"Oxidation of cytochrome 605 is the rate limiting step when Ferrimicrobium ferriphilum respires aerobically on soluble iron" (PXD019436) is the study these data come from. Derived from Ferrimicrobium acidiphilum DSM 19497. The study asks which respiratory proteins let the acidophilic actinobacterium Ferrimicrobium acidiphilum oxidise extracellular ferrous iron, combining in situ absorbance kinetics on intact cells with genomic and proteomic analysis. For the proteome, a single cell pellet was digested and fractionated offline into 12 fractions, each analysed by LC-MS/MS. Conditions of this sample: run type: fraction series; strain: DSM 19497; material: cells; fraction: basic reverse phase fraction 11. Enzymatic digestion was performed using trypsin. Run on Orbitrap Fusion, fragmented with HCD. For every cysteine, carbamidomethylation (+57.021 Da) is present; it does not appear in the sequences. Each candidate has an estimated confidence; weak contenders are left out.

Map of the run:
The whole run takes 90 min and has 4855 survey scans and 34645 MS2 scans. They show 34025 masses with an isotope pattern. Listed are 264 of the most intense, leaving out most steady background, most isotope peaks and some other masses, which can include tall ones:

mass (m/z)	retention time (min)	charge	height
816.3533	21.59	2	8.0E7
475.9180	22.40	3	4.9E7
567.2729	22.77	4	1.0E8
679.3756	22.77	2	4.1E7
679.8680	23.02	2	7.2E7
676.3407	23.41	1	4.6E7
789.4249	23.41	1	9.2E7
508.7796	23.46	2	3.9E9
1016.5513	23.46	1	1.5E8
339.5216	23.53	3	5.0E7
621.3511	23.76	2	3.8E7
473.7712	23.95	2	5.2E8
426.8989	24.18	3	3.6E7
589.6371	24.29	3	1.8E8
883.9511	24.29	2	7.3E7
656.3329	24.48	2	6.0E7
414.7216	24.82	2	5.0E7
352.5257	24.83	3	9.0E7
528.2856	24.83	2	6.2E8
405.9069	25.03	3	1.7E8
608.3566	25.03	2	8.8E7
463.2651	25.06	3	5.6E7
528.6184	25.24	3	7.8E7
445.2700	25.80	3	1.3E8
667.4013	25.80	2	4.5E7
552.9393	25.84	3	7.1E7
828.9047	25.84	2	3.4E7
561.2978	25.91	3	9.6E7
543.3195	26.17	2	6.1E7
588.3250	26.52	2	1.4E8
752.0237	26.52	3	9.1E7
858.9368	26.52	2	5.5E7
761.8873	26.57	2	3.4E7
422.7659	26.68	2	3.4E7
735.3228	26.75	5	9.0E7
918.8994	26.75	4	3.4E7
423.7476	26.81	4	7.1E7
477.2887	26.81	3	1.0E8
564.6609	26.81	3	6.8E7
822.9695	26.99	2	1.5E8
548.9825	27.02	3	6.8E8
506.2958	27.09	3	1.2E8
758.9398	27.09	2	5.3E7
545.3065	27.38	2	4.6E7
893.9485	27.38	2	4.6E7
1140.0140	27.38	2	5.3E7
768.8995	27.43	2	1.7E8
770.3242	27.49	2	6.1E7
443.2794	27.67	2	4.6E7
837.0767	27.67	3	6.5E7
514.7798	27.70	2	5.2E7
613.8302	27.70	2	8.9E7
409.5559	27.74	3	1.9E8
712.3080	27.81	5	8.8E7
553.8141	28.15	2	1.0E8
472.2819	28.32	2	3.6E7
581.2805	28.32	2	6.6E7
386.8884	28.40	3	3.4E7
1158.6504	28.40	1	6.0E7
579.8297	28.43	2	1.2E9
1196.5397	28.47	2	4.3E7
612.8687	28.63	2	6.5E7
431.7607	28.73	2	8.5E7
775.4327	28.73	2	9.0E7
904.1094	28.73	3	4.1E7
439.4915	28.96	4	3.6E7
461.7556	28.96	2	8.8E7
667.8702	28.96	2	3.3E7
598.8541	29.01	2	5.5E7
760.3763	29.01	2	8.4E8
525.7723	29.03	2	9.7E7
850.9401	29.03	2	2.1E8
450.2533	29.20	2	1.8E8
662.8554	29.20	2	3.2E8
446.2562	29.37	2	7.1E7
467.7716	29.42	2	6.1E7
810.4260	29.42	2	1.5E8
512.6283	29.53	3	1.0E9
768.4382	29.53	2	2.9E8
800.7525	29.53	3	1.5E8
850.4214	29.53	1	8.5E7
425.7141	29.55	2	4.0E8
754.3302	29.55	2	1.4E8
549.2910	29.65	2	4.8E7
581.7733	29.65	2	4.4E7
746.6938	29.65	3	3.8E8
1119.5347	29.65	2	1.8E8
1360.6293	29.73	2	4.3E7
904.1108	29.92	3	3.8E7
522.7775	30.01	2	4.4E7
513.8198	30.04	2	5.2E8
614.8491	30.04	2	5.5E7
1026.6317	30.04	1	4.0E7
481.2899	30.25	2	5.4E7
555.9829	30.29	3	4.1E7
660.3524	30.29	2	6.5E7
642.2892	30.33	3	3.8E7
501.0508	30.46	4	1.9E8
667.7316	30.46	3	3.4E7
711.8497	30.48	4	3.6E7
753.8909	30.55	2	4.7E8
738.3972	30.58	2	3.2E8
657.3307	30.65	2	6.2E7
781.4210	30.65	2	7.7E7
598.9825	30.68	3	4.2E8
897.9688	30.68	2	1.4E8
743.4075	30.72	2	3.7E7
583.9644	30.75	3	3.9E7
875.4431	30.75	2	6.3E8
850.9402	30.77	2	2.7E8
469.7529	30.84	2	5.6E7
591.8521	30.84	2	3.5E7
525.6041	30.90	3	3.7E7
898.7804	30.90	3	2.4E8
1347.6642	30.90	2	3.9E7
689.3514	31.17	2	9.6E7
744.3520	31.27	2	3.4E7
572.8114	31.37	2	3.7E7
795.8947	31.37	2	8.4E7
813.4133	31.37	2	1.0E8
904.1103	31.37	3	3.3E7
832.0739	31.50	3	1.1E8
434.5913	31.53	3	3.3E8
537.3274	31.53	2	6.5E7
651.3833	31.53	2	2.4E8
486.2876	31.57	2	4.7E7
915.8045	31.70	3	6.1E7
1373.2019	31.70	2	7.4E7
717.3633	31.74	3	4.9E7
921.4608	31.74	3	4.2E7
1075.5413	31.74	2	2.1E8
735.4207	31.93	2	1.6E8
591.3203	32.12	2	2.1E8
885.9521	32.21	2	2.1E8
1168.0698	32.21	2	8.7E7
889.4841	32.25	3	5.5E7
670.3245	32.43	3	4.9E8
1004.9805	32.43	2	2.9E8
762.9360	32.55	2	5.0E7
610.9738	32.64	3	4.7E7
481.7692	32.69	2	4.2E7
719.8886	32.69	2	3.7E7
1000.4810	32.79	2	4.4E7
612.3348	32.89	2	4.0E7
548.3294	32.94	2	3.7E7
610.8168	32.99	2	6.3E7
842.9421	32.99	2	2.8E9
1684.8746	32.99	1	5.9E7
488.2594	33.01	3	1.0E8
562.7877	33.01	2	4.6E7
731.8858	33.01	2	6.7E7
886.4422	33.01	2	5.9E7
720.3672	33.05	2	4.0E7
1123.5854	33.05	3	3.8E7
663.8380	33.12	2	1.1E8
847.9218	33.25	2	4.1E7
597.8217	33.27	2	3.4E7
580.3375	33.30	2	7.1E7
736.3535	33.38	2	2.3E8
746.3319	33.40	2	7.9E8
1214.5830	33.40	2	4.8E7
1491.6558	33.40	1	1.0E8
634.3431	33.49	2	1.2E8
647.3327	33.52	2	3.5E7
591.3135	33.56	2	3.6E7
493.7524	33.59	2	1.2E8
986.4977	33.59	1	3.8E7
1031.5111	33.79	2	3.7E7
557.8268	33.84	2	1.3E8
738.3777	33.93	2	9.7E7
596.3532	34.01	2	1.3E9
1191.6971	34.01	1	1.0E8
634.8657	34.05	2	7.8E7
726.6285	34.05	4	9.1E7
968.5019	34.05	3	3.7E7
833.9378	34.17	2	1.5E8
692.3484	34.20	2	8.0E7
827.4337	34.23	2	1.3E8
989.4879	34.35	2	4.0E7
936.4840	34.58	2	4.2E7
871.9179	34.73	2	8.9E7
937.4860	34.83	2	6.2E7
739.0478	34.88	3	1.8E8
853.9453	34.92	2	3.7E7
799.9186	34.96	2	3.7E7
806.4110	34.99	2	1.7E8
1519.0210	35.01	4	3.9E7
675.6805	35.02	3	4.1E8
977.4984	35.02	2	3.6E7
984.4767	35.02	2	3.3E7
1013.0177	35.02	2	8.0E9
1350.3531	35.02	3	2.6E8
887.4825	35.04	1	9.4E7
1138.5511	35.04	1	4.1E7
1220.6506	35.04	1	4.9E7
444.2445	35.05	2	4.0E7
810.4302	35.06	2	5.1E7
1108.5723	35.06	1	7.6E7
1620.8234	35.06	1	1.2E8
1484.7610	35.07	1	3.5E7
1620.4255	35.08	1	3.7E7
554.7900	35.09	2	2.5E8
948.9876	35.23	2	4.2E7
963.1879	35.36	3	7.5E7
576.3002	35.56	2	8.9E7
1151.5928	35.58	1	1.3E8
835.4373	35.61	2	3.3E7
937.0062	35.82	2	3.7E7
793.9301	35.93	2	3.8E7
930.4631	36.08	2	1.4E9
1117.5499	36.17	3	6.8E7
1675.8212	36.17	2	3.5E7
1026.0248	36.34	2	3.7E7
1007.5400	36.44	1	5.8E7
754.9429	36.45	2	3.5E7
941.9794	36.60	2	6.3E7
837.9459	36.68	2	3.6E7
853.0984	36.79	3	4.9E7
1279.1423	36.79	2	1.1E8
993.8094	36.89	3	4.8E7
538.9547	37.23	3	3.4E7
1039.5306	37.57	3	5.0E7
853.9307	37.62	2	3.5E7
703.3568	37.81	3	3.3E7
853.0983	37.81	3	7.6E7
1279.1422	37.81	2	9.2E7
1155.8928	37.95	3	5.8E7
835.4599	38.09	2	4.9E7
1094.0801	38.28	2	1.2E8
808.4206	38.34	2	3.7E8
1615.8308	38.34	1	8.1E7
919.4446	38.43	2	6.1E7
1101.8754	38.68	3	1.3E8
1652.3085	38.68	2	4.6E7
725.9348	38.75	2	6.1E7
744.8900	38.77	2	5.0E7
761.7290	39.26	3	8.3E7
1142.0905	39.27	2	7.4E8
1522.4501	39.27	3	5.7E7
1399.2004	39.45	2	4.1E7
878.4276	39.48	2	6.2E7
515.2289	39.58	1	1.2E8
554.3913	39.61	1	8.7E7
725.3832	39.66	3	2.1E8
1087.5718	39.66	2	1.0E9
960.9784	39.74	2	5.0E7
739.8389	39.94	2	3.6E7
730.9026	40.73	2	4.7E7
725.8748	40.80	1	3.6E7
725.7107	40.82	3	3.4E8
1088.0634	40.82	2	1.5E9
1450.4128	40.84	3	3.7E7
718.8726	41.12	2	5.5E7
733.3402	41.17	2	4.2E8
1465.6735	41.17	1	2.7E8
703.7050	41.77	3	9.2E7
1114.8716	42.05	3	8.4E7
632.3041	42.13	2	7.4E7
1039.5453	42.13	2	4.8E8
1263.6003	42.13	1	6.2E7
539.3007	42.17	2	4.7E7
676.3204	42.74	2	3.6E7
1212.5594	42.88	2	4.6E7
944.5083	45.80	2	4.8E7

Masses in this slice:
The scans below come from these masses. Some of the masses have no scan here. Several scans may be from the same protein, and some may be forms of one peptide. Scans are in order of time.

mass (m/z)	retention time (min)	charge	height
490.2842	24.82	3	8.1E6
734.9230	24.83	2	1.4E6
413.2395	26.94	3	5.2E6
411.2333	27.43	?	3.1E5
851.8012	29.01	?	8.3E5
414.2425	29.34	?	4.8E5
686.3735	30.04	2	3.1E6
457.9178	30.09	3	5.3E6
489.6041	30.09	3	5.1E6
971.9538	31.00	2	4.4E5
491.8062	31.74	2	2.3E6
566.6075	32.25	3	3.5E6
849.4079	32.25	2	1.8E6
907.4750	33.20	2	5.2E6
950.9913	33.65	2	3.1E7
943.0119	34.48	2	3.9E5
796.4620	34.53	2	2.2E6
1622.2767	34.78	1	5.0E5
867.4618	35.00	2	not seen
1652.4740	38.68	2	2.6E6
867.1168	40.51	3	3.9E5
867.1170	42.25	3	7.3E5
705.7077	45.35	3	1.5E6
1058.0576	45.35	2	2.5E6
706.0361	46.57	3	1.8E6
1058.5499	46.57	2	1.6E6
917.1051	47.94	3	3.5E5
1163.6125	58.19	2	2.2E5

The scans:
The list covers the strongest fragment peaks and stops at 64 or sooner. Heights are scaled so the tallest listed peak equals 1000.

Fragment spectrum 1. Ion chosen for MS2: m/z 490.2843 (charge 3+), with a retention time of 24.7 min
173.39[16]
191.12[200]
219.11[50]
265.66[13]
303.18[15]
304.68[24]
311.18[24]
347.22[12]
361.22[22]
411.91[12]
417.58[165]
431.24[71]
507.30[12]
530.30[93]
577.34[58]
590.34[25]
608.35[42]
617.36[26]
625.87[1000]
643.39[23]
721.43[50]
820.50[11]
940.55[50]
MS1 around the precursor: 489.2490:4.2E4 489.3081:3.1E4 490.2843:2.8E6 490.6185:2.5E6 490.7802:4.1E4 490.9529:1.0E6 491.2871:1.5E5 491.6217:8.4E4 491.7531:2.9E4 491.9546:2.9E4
Hits: {"AFPGRPVTIVQQR": "99%"}
Source protein: Baseplate J-like protein (FEAC_09190, A0A0D8FY67)
Matched peaks: y2 at 303.18; y3 at 431.24; y4 at 530.30; y4^2+ at 265.66; y5 at 643.39; y8 at 940.55; y10^2+ at 577.34; y11^2+ at 625.87; y11^3+ at 417.58; b2 at 219.11; y11-NH3^2+ at 617.36; a2 at 191.12; int(PGR) at 311.18; int(PGRPV) at 507.30; int(PGRPVT) at 608.35

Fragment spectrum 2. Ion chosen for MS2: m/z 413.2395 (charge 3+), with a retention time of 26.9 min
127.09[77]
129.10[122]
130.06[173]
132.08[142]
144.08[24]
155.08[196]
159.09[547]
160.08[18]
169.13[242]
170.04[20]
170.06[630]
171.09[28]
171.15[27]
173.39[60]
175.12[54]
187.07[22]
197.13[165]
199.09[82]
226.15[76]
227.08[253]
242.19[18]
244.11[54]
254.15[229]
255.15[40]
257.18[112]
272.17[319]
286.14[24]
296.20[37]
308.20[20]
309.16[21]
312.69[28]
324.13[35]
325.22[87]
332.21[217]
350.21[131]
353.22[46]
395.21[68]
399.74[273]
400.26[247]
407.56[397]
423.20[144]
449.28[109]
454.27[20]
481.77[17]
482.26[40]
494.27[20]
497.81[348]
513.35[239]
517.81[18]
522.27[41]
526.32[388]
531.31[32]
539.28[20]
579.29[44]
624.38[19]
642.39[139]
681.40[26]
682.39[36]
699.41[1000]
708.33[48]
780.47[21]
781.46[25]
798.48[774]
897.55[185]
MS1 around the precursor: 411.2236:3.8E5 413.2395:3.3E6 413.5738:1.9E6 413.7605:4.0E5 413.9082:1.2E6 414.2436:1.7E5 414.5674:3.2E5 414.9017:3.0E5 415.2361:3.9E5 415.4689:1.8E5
Hits: {"WGPVVGEIKPR": "99%"}
Source protein: Large ribosomal subunit assembly factor BipA (typA, A0A0D8FY38)
Matched peaks: y1 at 175.12; y2 at 272.17; y4 at 513.35; y4^2+ at 257.18; y5 at 642.39; y6 at 699.41; y6^2+ at 350.21; y7 at 798.48; y7^2+ at 399.74; y8 at 897.55; y8^2+ at 449.28; y9^2+ at 497.81; y9^3+ at 332.21; y10^2+ at 526.32; b2 at 244.11; y5-H2O at 624.38; y5-H2O^2+ at 312.69; y6-NH3 at 682.39; y7-H2O at 780.47; y7-NH3 at 781.46; parent-NH3^3+ at 407.56; int(GP-CO) at 127.09; int(GP) at 155.08; int(PV-CO) at 169.13; int(GE) at 187.07; int(PV) at 197.13; int(KP) at 226.15; int(IK) at 242.19; int(GPV) at 254.15; int(VGE) at 286.14; int(PVV) at 296.20; int(GPVV) at 353.22; int(PVVGE) at 482.26; imm W at 159.09

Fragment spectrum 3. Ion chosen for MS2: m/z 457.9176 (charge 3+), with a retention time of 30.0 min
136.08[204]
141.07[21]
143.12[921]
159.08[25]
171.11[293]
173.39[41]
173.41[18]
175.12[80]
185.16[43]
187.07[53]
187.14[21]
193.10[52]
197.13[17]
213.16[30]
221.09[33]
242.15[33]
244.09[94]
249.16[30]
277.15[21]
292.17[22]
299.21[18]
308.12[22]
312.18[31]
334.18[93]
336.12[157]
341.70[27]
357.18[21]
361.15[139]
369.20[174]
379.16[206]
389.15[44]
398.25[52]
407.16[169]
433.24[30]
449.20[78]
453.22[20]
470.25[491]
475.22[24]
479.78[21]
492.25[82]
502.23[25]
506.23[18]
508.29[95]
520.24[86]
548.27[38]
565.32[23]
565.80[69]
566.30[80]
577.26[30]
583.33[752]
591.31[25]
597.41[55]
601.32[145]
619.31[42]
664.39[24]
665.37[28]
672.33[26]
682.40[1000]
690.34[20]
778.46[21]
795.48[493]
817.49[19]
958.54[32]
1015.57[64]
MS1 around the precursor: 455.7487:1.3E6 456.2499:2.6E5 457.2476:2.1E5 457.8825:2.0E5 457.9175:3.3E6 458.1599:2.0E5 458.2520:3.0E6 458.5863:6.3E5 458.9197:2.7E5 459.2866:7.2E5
Hits: {"GLADGYIVITGHR": "99%"}
Source protein: uroporphyrinogen-III C-methyltransferase (nasF, A0A0D8FYQ2)
Matched peaks: y1 at 175.12; y2 at 312.18; y3 at 369.20; y4 at 470.25; y5 at 583.33; y5^2+ at 292.17; y6 at 682.40; y6^2+ at 341.70; y7 at 795.48; y7^2+ at 398.25; y8 at 958.54; y8^2+ at 479.78; y9 at 1015.57; y9^2+ at 508.29; y10^2+ at 565.80; y11^2+ at 601.32; b2 at 171.11; b3 at 242.15; b4 at 357.18; b6 at 577.26; b7 at 690.34; y4-NH3 at 453.22; y5-H2O at 565.32; y5-NH3 at 566.30; y6-H2O at 664.39; y6-NH3 at 665.37; y7-NH3 at 778.46; b7-H2O at 672.33; a2 at 143.12; int(TG-H2O) at 141.07; int(TG) at 159.08; int(IV-CO) at 185.16; int(AD) at 187.07; int(GY-CO) at 193.10; int(IV) at 213.16; int(GY) at 221.09; int(ADG) at 244.09; int(YI-CO) at 249.16; int(YI) at 277.15; int(GYI) at 334.18; int(DGY) at 336.12; int(ADGY) at 407.16; int(GYIV) at 433.24; int(DGYI) at 449.20; imm Y at 136.08

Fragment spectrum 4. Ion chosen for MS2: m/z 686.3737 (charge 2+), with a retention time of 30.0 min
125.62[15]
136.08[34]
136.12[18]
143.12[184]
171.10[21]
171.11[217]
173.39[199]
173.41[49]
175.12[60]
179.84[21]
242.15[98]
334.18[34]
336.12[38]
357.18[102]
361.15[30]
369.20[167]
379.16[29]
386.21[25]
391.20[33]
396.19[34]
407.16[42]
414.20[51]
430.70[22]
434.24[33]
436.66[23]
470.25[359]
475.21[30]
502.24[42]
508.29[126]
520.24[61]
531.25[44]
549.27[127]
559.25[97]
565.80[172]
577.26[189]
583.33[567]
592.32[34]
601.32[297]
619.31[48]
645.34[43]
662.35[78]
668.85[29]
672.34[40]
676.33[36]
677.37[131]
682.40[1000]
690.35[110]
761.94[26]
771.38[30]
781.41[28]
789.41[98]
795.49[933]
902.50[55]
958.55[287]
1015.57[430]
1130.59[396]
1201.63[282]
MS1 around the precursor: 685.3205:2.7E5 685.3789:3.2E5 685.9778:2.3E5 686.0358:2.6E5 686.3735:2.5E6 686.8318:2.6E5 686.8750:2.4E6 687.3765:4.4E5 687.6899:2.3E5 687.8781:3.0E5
Same neutral mass as scan 3, at another charge and at about the same time. The peaks in common include that scan's y5, y6, y7, y8, y9, y9^2+, y10^2+ and y11^2+.
Hits: {"GLADGYIVITGHR": "99%"}
Source protein: uroporphyrinogen-III C-methyltransferase (nasF, A0A0D8FYQ2)
Matched peaks: y1 at 175.12; y3 at 369.20; y4 at 470.25; y5 at 583.33; y6 at 682.40; y7 at 795.49; y8 at 958.55; y9 at 1015.57; y9^2+ at 508.29; y10 at 1130.59; y10^2+ at 565.80; y11 at 1201.63; y11^2+ at 601.32; b2 at 171.11; b3 at 242.15; b4 at 357.18; b5 at 414.20; b6 at 577.26; b7 at 690.35; b8 at 789.41; b9 at 902.50; y11-H2O^2+ at 592.32; b5-H2O at 396.19; b6-H2O at 559.25; b7-H2O at 672.34; a2 at 143.12; a6 at 549.27; a7 at 662.35; parent-H2O^2+ at 677.37; int(GYI) at 334.18; int(DGY) at 336.12; int(ADGY) at 407.16; imm Y at 136.08

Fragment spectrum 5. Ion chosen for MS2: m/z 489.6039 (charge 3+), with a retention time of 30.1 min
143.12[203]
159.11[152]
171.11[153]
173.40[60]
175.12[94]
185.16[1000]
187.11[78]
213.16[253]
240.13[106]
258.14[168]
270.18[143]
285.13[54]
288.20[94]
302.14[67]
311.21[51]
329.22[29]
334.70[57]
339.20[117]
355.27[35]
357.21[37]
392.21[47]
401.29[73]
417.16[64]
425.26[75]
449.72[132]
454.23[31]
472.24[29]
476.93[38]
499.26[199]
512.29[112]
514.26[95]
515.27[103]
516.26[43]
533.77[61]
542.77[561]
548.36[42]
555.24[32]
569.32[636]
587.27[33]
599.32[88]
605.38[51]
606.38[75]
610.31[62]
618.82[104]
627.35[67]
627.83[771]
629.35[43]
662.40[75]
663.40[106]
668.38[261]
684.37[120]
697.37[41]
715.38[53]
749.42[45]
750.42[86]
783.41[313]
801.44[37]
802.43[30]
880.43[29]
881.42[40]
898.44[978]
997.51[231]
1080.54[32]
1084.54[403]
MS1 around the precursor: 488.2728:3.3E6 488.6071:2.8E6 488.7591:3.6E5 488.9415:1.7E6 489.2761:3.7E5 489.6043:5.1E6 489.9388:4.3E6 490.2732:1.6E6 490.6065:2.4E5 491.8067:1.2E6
Hits: {"VIGLSVDDVGSHLR": "99%"}
Source protein: Alkyl hydroperoxide reductase subunit C (FEAC_13370, A0A0D8FU90)
Matched peaks: y1 at 175.12; y2 at 288.20; y3 at 425.26; y4 at 512.29; y5 at 569.32; y6 at 668.38; y6^2+ at 334.70; y7 at 783.41; y7^2+ at 392.21; y8 at 898.44; y8^2+ at 449.72; y9 at 997.51; y9^2+ at 499.26; y10 at 1084.54; y10^2+ at 542.77; y11^2+ at 599.32; y12^2+ at 627.83; y13^2+ at 684.37; b2 at 213.16; b3 at 270.18; y8-H2O at 880.43; y10-H2O^2+ at 533.77; y12-H2O^2+ at 618.82; a2 at 185.16; int(IG-CO) at 143.12; int(SV-CO) at 159.11; int(IG) at 171.11; int(SV) at 187.11; int(GLS-H2O) at 240.13; int(GLS) at 258.14; int(SVD) at 302.14; int(GLSV) at 357.21; int(SVDD) at 417.16
Another precursor seems to contribute: IREDLSSGGFILR, charge 3, m/z 488.27; its peaks: y3 at 401.29; b4 at 514.26; y4 at 548.36; y5 at 605.38; b5 at 627.35; y6 at 662.40

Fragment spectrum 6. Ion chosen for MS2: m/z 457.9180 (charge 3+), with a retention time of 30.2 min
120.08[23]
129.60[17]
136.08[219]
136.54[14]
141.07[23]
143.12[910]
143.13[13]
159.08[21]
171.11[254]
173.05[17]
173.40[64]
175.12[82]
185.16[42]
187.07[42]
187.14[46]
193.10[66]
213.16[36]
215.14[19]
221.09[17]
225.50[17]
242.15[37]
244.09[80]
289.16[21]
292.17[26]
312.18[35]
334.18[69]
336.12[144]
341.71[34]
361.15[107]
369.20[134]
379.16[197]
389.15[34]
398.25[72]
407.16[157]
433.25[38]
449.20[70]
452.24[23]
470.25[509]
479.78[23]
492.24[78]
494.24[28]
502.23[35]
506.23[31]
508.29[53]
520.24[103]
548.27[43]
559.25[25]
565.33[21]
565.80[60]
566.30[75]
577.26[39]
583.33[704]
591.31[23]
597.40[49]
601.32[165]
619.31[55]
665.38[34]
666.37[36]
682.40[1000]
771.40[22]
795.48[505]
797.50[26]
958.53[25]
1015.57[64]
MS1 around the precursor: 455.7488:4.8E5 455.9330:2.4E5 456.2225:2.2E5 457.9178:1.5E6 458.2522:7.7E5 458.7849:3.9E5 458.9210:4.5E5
Same neutral mass as scan 4, in a different charge state and at about the same time. Shared peaks include scan 4's y4, y5, y6, y7, y9, y9^2+, y10^2+ and y11^2+.
Hits: {"GLADGYIVITGHR": "99%"}
Source protein: uroporphyrinogen-III C-methyltransferase (nasF, A0A0D8FYQ2)
Matched peaks: y1 at 175.12; y2 at 312.18; y3 at 369.20; y4 at 470.25; y5 at 583.33; y5^2+ at 292.17; y6 at 682.40; y6^2+ at 341.71; y7 at 795.48; y7^2+ at 398.25; y8^2+ at 479.78; y9 at 1015.57; y9^2+ at 508.29; y10^2+ at 565.80; y11^2+ at 601.32; b2 at 171.11; b3 at 242.15; b6 at 577.26; y5-H2O at 565.33; y5-NH3 at 566.30; y6-NH3 at 665.38; b6-H2O at 559.25; b8-H2O at 771.40; a2 at 143.12; parent-NH3^3+ at 452.24; int(TG-H2O) at 141.07; int(TG) at 159.08; int(IV-CO) at 185.16; int(AD) at 187.07; int(IT-CO) at 187.14; int(GY-CO) at 193.10; int(IV) at 213.16; int(IT) at 215.14; int(GY) at 221.09; int(ADG) at 244.09; int(GYI) at 334.18; int(DGY) at 336.12; int(ADGY) at 407.16; int(GYIV) at 433.25; int(DGYI) at 449.20; imm Y at 136.08

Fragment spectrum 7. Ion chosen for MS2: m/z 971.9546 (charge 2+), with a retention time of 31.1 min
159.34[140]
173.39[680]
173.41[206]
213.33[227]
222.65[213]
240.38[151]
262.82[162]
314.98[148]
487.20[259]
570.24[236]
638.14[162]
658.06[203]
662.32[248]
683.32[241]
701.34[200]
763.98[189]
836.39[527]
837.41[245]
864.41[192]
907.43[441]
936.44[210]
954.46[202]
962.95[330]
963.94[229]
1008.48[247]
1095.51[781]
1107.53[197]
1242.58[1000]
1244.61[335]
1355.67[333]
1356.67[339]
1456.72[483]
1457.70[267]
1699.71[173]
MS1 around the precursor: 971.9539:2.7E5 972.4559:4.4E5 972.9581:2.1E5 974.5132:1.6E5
Hits: {"APSCATLFSTASSGNMGVGK": "90%"}
Source protein: Uncharacterized protein (FEAC_02990, A0A0D8FYV4)
Matched peaks: y7 at 662.32; y9 at 836.39; y10 at 907.43; y11 at 1008.48; y12 at 1095.51; y13 at 1242.58; y14 at 1355.67; y15 at 1456.72; y19^2+ at 936.44; b5 at 487.20; b7 at 701.34; b11 at 1107.53; b6-H2O at 570.24; b7-H2O at 683.32; parent-H2O^2+ at 962.95; y14 isotope at 1356.67

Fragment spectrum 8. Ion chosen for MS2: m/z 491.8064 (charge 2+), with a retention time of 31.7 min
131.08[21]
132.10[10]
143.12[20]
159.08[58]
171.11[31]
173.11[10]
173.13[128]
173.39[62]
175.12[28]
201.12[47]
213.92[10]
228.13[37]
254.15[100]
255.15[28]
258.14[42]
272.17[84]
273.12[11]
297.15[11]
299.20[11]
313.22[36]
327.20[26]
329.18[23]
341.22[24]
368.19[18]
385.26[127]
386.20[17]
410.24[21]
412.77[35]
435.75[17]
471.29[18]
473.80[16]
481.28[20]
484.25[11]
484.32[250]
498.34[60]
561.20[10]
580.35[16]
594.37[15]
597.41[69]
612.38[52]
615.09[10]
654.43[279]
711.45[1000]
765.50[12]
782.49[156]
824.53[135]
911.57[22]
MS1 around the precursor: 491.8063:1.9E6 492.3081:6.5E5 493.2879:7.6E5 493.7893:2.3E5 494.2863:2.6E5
Hits: {"ASIGGLVLPR": "99%"}
Source protein: Acyl-CoA dehydrogenase (acdA2, A0A0D8FYM8)
Matched peaks: y1 at 175.12; y2 at 272.17; y3 at 385.26; y4 at 484.32; y5 at 597.41; y5^2+ at 299.20; y6 at 654.43; y8 at 824.53; y8^2+ at 412.77; y9 at 911.57; b2 at 159.08; b4 at 329.18; b5 at 386.20; b8 at 711.45; y2-NH3 at 255.15; b3-H2O at 254.15; b5-H2O at 368.19; b6-H2O at 481.28; b7-H2O at 580.35; a2 at 131.08; int(IG-CO) at 143.12; int(IG) at 171.11; int(SI-CO) at 173.13; int(SI) at 201.12; int(IGG) at 228.13; int(SIG) at 258.14; int(GGLV) at 327.20; int(IGGL) at 341.22

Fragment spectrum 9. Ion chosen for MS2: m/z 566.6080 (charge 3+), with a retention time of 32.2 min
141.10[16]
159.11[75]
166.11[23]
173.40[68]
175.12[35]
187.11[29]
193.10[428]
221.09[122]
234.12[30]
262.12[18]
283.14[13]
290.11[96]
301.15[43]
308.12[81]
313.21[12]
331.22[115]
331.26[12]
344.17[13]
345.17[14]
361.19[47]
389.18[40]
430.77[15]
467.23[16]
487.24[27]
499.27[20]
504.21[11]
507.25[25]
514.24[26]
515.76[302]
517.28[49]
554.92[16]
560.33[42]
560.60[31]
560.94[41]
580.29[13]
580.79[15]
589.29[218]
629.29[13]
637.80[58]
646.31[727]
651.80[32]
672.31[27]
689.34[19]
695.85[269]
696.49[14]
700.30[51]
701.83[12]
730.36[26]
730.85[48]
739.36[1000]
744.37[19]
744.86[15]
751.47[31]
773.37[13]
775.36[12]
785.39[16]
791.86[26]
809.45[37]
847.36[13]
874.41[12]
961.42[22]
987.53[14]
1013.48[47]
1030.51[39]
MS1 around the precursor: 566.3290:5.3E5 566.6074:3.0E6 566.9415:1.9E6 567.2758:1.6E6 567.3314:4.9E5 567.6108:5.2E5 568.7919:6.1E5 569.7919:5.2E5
Hits: {"GYSVNFPMIGDADRR": "99%"}
Source protein: Alkyl hydroperoxide reductase subunit C (FEAC_13370, A0A0D8FU90)
Matched peaks: y1 at 175.12; y2 at 331.22; y2^2+ at 166.11; y4 at 517.28; y6 at 689.34; y6^2+ at 345.17; y8^2+ at 467.23; y9 at 1030.51; y9^2+ at 515.76; y10^2+ at 589.29; y11^2+ at 646.31; y12^2+ at 695.85; y13^2+ at 739.36; b2 at 221.09; b3 at 308.12; y2-H2O at 313.21; y4-H2O at 499.27; y6-NH3 at 672.31; y7-NH3 at 785.39; y9-NH3 at 1013.48; y9-NH3^2+ at 507.25; y10-H2O^2+ at 580.29; y11-NH3^2+ at 637.80; y13-H2O^2+ at 730.36; y13-NH3^2+ at 730.85; b3-H2O at 290.11; b4-H2O at 389.18; b5-NH3 at 504.21; a2 at 193.10; parent-H2O^3+ at 560.60; int(SV-CO) at 159.11; int(SV) at 187.11; int(NF-CO) at 234.12; int(NF) at 262.12; int(SVN-H2O) at 283.14; int(SVN) at 301.15; int(VNF) at 361.19; int(PMIGD) at 514.24; parent-H2O^3+ isotope at 560.94

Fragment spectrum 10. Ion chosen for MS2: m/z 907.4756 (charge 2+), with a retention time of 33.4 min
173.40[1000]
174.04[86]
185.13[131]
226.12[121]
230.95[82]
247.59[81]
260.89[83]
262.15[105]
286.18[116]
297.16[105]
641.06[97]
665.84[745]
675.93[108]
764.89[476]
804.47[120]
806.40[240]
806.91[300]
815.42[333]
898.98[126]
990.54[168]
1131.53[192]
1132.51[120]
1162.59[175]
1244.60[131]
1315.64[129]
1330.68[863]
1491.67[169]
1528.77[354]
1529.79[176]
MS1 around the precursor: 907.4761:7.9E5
Hits: {"IATPTPAGDWTSVGVVSR": "90%"}
Source protein: Malate dehydrogenase (mdh, A0A0D8FV66)
Matched peaks: y2 at 262.15; y8 at 804.47; y9 at 990.54; y11 at 1162.59; y13 at 1330.68; y13^2+ at 665.84; y15 at 1528.77; y15^2+ at 764.89; y16^2+ at 815.42; b2 at 185.13; b3 at 286.18; y16-NH3^2+ at 806.91; b9-H2O at 806.40; int(PAG) at 226.12

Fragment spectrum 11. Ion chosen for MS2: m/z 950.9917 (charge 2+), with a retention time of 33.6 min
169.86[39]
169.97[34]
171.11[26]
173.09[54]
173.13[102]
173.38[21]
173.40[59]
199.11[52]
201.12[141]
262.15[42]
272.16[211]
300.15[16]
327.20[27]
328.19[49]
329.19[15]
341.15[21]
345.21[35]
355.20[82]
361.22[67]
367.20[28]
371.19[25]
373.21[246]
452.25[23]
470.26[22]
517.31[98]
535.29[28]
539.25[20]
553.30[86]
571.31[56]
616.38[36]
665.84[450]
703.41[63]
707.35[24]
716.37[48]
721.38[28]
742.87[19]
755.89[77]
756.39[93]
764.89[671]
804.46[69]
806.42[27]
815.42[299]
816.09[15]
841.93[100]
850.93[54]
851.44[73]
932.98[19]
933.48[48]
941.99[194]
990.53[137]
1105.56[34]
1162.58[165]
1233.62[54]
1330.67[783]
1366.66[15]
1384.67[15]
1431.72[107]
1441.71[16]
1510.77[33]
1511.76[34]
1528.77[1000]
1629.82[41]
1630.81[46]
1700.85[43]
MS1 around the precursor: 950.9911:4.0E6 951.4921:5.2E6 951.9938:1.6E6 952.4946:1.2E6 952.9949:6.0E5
Compared with scan 10, the neutral mass is about 87.03 Da heavier. Recurring here: scan 10's y8, y9, y11, y13, y13^2+, y15, y15^2+ and y16^2+. Moved by the same mass: that scan's b2 to 272.16 (b3 here), b3 to 373.21 (b4 here).
Hits: {"SIATPTPAGDWTSVGVVSR": "99%"}
Source protein: Malate dehydrogenase (mdh, A0A0D8FV66)
Matched peaks: y2 at 262.15; y3 at 361.22; y5 at 517.31; y6 at 616.38; y7 at 703.41; y8 at 804.46; y9 at 990.53; y10 at 1105.56; y11 at 1162.58; y12 at 1233.62; y13 at 1330.67; y13^2+ at 665.84; y14 at 1431.72; y14^2+ at 716.37; y15 at 1528.77; y15^2+ at 764.89; y16 at 1629.82; y16^2+ at 815.42; y17 at 1700.85; y17^2+ at 850.93; b2 at 201.12; b3 at 272.16; b4 at 373.21; b5 at 470.26; b6 at 571.31; b14 at 1384.67; y14-H2O^2+ at 707.35; y15-H2O at 1510.77; y15-H2O^2+ at 755.89; y17-H2O^2+ at 841.93; b4-H2O at 355.20; b5-H2O at 452.25; b6-H2O at 553.30; b14-H2O at 1366.66; a2 at 173.13; a4 at 345.21; parent-H2O^2+ at 941.99; int(TP-CO) at 171.11; int(AT) at 173.09; int(TP) at 199.11; int(TPT) at 300.15; int(PAGD) at 341.15; int(PTPA) at 367.20; int(ATPT) at 371.19; int(PTPAGD) at 539.25; y15-H2O^2+ isotope at 756.39; y17^2+ isotope at 851.44; y15-H2O isotope at 1511.76; y16 isotope at 1630.81

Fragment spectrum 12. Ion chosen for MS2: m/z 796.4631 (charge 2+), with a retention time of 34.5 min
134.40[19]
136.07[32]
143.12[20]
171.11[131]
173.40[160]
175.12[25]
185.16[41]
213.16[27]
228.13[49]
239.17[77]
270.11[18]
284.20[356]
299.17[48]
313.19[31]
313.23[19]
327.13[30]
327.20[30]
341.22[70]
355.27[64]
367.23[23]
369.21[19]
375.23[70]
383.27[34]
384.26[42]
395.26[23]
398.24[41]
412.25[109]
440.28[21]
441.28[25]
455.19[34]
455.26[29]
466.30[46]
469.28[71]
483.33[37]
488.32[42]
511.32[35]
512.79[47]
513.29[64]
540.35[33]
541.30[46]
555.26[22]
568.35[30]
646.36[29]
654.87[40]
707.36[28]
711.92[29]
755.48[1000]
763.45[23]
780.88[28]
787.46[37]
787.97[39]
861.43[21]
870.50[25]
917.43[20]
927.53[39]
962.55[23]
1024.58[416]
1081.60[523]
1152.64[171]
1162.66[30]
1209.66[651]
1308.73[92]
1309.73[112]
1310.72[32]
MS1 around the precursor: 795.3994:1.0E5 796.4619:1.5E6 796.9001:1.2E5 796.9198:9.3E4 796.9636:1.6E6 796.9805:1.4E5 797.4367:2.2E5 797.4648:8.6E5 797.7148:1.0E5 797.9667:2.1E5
Hits: {"VALVGAGPGDPGLITVR": "99%"}
Source protein: uroporphyrinogen-III C-methyltransferase (nasF, A0A0D8FYQ2)
Matched peaks: y1 at 175.12; y3 at 375.23; y4 at 488.32; y7 at 755.48; y8 at 870.50; y9 at 927.53; y10 at 1024.58; y10^2+ at 512.79; y11 at 1081.60; y11^2+ at 541.30; y12 at 1152.64; y13 at 1209.66; y14 at 1308.73; y14^2+ at 654.87; b2 at 171.11; b3 at 284.20; b4 at 383.27; b5 at 440.28; b6 at 511.32; y9-H2O^2+ at 455.26; a2 at 143.12; a4 at 355.27; a6 at 483.33; parent-H2O^2+ at 787.46; int(LV-CO) at 185.16; int(LV) at 213.16; int(VGA) at 228.13; int(PGD) at 270.11; int(GPGD) at 327.13; int(ALVG) at 341.22; y14 isotope at 1309.73

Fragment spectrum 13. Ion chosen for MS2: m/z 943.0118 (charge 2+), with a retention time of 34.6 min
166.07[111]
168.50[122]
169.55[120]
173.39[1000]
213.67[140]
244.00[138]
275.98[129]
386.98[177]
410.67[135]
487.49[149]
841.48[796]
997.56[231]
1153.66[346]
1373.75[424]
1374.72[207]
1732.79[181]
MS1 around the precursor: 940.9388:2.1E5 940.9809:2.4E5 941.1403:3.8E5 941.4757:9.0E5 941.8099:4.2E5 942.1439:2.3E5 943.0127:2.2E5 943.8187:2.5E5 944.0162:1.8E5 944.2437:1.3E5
Hits: {"VNAQVGYGVGVPGDAGALLK": "60%"}
Source protein: Ycf48-like protein (hcf1363, A0A0D8FRF0), if the peptide is right
Matched peaks: y9 at 841.48; y11 at 997.56; y13 at 1153.66; y15 at 1373.75

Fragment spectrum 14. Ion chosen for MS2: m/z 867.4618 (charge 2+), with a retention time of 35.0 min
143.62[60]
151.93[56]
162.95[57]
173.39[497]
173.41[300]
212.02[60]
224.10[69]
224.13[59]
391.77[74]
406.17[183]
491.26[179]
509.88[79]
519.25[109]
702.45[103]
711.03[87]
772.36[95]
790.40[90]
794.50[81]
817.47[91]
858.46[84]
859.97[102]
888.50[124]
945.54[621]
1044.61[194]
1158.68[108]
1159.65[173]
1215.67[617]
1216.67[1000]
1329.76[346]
Hits: {"YGGGAIGNVGADTLTVLR": "90%"}
Source protein: Baseplate J-like protein (FEAC_09190, A0A0D8FY67)
Matched peaks: y6 at 702.45; y7 at 817.47; y8 at 888.50; y9 at 945.54; y10 at 1044.61; y12 at 1215.67; b5 at 406.17; b6 at 519.25; b9-NH3 at 772.36; a6 at 491.26; parent-H2O^2+ at 858.46

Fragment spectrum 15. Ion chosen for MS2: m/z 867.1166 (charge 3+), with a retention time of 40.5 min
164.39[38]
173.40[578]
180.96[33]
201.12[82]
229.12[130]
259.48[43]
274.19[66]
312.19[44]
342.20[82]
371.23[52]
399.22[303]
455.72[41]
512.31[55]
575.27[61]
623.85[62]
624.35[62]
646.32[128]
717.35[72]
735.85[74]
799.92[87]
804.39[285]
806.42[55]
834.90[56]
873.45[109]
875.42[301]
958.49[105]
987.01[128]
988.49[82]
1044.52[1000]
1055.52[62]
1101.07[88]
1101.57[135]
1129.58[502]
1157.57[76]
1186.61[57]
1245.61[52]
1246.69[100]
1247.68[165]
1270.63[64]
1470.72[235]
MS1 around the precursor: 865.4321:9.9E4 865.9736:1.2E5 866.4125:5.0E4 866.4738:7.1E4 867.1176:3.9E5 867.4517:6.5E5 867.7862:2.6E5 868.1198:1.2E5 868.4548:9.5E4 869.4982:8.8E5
Hits: {"DLLGIN(+0.98)GGIFKPQGEAIASAAAN(+0.98)DVR": "99%"}
Source protein: Malate dehydrogenase (mdh, A0A0D8FV66)
Matched peaks: y2 at 274.19; y5 at 575.27; y6 at 646.32; y7 at 717.35; y8 at 804.39; y9 at 875.42; y10 at 988.49; y13 at 1245.61; y15 at 1470.72; y15^2+ at 735.85; y16^2+ at 799.92; y17^2+ at 873.45; y19^2+ at 958.49; y20^2+ at 987.01; y21^2+ at 1044.52; y22^2+ at 1101.07; y23^2+ at 1129.58; b2 at 229.12; b3 at 342.20; b4 at 399.22; b5 at 512.31; b16^2+ at 806.42; a2 at 201.12; a4 at 371.23; y22^2+ isotope at 1101.57

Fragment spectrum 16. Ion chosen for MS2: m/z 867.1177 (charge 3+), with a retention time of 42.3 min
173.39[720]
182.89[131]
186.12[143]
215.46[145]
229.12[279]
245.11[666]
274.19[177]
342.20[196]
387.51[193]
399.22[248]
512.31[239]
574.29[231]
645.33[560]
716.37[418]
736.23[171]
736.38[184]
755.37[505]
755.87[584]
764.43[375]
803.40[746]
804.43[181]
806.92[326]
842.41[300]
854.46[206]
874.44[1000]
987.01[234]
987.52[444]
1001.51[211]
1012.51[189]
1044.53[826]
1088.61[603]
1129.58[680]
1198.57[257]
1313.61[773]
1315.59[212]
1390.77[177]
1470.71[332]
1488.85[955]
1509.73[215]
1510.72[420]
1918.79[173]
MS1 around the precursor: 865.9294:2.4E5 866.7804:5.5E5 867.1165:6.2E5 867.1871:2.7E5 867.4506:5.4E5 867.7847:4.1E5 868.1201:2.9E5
Same precursor as scan 15, but 2 min later. A modification may sit on another residue here, which would move the fragments between the two sites. Recurring here: that scan's b3, b4, b5, y2, y15, y20^2+, y21^2+ and y23^2+.
Hits: {"DLLGIN(+0.98)GGIFKPQ(+0.98)GEAIASAAANDVR": "99%"}
Source protein: Malate dehydrogenase (mdh, A0A0D8FV66)
Matched peaks: y2 at 274.19; y5 at 574.29; y6 at 645.33; y7 at 716.37; y8 at 803.40; y9 at 874.44; y10 at 987.52; y15 at 1470.71; y20^2+ at 987.01; y21^2+ at 1044.53; y23^2+ at 1129.58; b2 at 229.12; b3 at 342.20; b4 at 399.22; b5 at 512.31; b9 at 854.46; b16^2+ at 806.92

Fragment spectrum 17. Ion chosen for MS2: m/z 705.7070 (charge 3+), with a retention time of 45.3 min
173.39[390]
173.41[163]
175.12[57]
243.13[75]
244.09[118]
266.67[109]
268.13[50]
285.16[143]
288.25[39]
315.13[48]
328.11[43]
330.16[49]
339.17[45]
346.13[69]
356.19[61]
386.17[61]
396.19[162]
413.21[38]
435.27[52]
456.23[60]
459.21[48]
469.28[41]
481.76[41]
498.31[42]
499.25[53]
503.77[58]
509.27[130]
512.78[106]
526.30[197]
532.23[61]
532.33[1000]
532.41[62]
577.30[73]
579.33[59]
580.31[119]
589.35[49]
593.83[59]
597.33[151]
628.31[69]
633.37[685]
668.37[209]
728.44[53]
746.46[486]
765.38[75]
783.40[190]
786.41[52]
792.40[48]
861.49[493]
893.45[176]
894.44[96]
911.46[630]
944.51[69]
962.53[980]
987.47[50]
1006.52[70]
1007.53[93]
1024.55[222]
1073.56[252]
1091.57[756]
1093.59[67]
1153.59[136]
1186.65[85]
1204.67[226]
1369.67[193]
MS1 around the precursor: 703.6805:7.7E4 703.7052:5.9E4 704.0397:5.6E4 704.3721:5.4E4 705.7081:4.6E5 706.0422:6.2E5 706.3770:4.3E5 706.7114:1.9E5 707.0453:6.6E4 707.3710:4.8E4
Hits: {"QGVAGLAADQLETDLTPLFR": "99%"}
Source protein: Large ribosomal subunit assembly factor BipA (typA, A0A0D8FY38)
Matched peaks: y1 at 175.12; y3 at 435.27; y4 at 532.33; y4^2+ at 266.67; y5 at 633.37; y6 at 746.46; y7 at 861.49; y8 at 962.53; y9 at 1091.57; y10 at 1204.67; b3 at 285.16; b4 at 356.19; b6 at 526.30; b7 at 597.33; b8 at 668.37; b9 at 783.40; b10 at 911.46; b11 at 1024.55; b12 at 1153.59; b14 at 1369.67; y6-H2O at 728.44; y9-H2O at 1073.56; y10-H2O at 1186.65; y14-H2O^2+ at 786.41; b3-NH3 at 268.13; b4-NH3 at 339.17; b5-NH3 at 396.19; b6-NH3 at 509.27; b7-H2O at 579.33; b7-NH3 at 580.31; b10-H2O at 893.45; b10-NH3 at 894.44; a6 at 498.31; int(LE) at 243.13; int(DQ) at 244.09; int(ETD-H2O) at 328.11; int(ETD) at 346.13; int(AADQ) at 386.17

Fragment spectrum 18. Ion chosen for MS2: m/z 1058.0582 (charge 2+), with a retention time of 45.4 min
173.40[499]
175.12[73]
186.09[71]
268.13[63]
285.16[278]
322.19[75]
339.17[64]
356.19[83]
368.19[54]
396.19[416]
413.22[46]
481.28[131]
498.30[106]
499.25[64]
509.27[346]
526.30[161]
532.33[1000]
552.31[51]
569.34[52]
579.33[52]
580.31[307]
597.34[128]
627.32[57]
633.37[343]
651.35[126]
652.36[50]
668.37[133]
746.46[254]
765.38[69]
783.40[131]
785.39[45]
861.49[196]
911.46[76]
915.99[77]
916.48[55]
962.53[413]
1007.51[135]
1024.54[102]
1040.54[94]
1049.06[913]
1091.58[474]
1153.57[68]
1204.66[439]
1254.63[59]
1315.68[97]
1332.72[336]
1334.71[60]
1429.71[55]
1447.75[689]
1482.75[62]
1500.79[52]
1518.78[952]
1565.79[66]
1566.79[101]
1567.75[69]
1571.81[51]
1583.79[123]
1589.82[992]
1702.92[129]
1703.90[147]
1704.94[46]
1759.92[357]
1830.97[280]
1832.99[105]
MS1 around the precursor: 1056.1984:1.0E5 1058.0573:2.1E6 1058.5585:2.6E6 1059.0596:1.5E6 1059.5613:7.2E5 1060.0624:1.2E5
The same neutral mass as scan 17, at another charge and at about the same time. The peaks in common include scan 17's y1, y4, y5, y6, y7, y8, y9 and y10.
Hits: {"QGVAGLAADQLETDLTPLFR": "99%"}
Source protein: Large ribosomal subunit assembly factor BipA (typA, A0A0D8FY38)
Matched peaks: y1 at 175.12; y2 at 322.19; y4 at 532.33; y5 at 633.37; y6 at 746.46; y7 at 861.49; y8 at 962.53; y9 at 1091.58; y10 at 1204.66; y11 at 1332.72; y12 at 1447.75; y13 at 1518.78; y14 at 1589.82; y15 at 1702.92; y16 at 1759.92; y17 at 1830.97; y17^2+ at 915.99; b2 at 186.09; b3 at 285.16; b4 at 356.19; b5 at 413.22; b6 at 526.30; b7 at 597.34; b8 at 668.37; b9 at 783.40; b10 at 911.46; b11 at 1024.54; b13 at 1254.63; b15 at 1482.75; b16 at 1583.79; y11-NH3 at 1315.68; y13-H2O at 1500.79; y14-H2O at 1571.81; b3-NH3 at 268.13; b4-NH3 at 339.17; b5-NH3 at 396.19; b6-NH3 at 509.27; b7-H2O at 579.33; b7-NH3 at 580.31; b8-NH3 at 651.35; b11-NH3 at 1007.51; b16-H2O at 1565.79; a6 at 498.30; a7 at 569.34; parent-H2O^2+ at 1049.06; b16-H2O isotope at 1566.79

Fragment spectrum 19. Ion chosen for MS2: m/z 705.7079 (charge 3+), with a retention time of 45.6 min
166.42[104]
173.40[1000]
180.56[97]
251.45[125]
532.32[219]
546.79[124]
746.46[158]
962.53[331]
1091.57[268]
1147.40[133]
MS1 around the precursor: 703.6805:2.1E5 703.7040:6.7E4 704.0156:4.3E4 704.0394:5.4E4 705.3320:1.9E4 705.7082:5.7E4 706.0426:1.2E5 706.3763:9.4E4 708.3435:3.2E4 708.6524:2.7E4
The same neutral mass as scan 18, at another charge and at about the same time. Recurring here: scan 18's y4, y6, y8 and y9.
Hits: {"QGVAGLAADQLETDLTPLFR": "60%"}
Source protein: Large ribosomal subunit assembly factor BipA (typA, A0A0D8FY38), if the peptide is right
Matched peaks: y4 at 532.32; y6 at 746.46; y8 at 962.53; y9 at 1091.57

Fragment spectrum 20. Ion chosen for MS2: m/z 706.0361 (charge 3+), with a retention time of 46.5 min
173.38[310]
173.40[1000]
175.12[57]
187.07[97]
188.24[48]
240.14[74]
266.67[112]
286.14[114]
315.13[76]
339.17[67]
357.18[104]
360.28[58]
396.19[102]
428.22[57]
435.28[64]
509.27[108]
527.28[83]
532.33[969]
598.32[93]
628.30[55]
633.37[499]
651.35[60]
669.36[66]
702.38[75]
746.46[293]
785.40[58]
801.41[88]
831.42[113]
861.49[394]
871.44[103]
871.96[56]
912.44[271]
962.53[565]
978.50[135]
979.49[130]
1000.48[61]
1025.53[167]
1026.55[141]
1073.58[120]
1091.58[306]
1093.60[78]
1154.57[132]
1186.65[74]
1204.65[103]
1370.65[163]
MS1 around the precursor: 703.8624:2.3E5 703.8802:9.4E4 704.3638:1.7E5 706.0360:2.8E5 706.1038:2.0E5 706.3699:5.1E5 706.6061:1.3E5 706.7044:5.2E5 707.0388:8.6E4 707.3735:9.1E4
Compared with scan 18, the neutral mass is about 0.98 Da heavier. Recurring here: that scan's y1, y4, y5, y6, y7, y8, y9 and y10. Shifted by that mass: that scan's b2 to 187.07, b3 to 286.14, b4 to 357.18, b6 to 527.28, b7 to 598.32.
Hits: {"Q(+0.98)GVAGLAADQLETDLTPLFR": "99%"}
Source protein: Large ribosomal subunit assembly factor BipA (typA, A0A0D8FY38)
Matched peaks: y1 at 175.12; y3 at 435.28; y4 at 532.33; y4^2+ at 266.67; y5 at 633.37; y6 at 746.46; y7 at 861.49; y8 at 962.53; y9 at 1091.58; y10 at 1204.65; b2 at 187.07; b3 at 286.14; b4 at 357.18; b6 at 527.28; b7 at 598.32; b8 at 669.36; b10 at 912.44; b11 at 1025.53; b12 at 1154.57; b14 at 1370.65; y9-H2O at 1073.58; y10-H2O at 1186.65; y16-NH3^2+ at 871.96; b4-H2O at 339.17; b5-H2O at 396.19; b6-H2O at 509.27; b8-H2O at 651.35; int(ADQ) at 315.13; int(ADQL) at 428.22

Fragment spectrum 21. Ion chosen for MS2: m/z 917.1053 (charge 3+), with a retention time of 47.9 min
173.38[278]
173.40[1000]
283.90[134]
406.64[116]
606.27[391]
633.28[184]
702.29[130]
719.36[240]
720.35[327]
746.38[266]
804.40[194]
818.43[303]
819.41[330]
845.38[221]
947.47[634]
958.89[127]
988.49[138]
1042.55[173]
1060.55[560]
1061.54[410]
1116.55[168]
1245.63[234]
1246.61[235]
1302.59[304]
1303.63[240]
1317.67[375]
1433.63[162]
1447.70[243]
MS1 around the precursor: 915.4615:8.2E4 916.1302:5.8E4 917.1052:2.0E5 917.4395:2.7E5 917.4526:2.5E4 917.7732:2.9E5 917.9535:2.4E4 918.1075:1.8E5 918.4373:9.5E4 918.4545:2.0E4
Hits: unknown

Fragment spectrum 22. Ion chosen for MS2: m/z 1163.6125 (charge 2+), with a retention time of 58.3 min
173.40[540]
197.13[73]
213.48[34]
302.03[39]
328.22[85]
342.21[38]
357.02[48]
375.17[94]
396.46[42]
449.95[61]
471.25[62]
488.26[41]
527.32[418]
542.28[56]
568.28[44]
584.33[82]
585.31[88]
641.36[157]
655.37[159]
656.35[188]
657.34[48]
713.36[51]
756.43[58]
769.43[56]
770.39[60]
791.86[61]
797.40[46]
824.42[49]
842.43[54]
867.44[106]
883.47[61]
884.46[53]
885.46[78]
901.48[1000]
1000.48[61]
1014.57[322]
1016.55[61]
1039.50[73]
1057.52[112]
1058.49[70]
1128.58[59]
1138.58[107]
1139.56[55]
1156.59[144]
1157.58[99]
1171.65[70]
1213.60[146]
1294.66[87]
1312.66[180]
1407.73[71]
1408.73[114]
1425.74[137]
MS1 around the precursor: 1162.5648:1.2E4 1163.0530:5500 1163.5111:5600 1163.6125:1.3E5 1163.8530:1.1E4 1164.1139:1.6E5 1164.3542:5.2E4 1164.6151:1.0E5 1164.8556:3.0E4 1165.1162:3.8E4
Hits: not identified

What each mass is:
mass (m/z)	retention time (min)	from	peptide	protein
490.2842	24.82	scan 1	AFPGRPVTIVQQR	Baseplate J-like protein (A0A0D8FY67)
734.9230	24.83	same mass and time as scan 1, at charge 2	AFPGRPVTIVQQR	Baseplate J-like protein (A0A0D8FY67)
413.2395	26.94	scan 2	WGPVVGEIKPR	typA
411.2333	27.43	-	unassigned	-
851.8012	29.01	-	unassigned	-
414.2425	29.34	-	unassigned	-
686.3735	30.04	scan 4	GLADGYIVITGHR	nasF
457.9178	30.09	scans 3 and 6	GLADGYIVITGHR	nasF
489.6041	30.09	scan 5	VIGLSVDDVGSHLR	Alkyl hydroperoxide reductase subunit C (A0A0D8FU90)
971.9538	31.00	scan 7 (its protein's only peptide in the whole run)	APSCATLFSTASSGNMGVGK	Uncharacterized protein (A0A0D8FYV4) (rests on one peptide)
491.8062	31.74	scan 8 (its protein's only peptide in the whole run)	ASIGGLVLPR	acdA2 (rests on one peptide)
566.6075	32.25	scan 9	GYSVNFPMIGDADRR	Alkyl hydroperoxide reductase subunit C (A0A0D8FU90)
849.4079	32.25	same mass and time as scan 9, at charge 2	GYSVNFPMIGDADRR	Alkyl hydroperoxide reductase subunit C (A0A0D8FU90)
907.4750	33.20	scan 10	IATPTPAGDWTSVGVVSR	mdh
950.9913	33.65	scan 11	SIATPTPAGDWTSVGVVSR	mdh
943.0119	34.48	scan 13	VNAQVGYGVGVPGDAGALLK (uncertain)	Ycf48-like protein (A0A0D8FRF0), if the peptide is right
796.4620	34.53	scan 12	VALVGAGPGDPGLITVR	nasF
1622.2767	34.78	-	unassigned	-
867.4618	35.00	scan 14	YGGGAIGNVGADTLTVLR	Baseplate J-like protein (A0A0D8FY67)
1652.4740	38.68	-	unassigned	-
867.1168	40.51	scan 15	DLLGIN(+0.98)GGIFKPQGEAIASAAAN(+0.98)DVR	mdh
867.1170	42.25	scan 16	DLLGIN(+0.98)GGIFKPQ(+0.98)GEAIASAAANDVR	mdh
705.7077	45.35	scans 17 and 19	QGVAGLAADQLETDLTPLFR	typA
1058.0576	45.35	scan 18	QGVAGLAADQLETDLTPLFR	typA
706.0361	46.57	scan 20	Q(+0.98)GVAGLAADQLETDLTPLFR	typA
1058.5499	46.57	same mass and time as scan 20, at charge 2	Q(+0.98)GVAGLAADQLETDLTPLFR	typA
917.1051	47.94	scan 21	unassigned	-
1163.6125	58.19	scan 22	unassigned	-

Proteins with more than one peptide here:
- Scans 1 and 14: 2 peptides of Baseplate J-like protein (FEAC_09190, A0A0D8FY67). These scans cover residues 399-416 and 551-563 of its 649 residues.
- Scans 2, 17, 18 and 20: 2 peptides of Large ribosomal subunit assembly factor BipA (typA, A0A0D8FY38). These scans cover residues 169-188 and 472-482 of its 606 residues. Scan 19 may belong here too.
- Scans 3, 4, 6 and 12: 2 peptides of uroporphyrinogen-III C-methyltransferase (nasF, A0A0D8FYQ2). These scans cover residues 5-21 and 135-147 of its 486 residues.
- Scans 5 and 9: 2 peptides of Alkyl hydroperoxide reductase subunit C (FEAC_13370, A0A0D8FU90). These scans cover residues 65-78 and 88-102 of its 209 residues.
- Scans 10, 11, 15 and 16: 3 peptides of Malate dehydrogenase (mdh, A0A0D8FV66). These scans cover residues 100-125 and 252-270 of its 327 residues.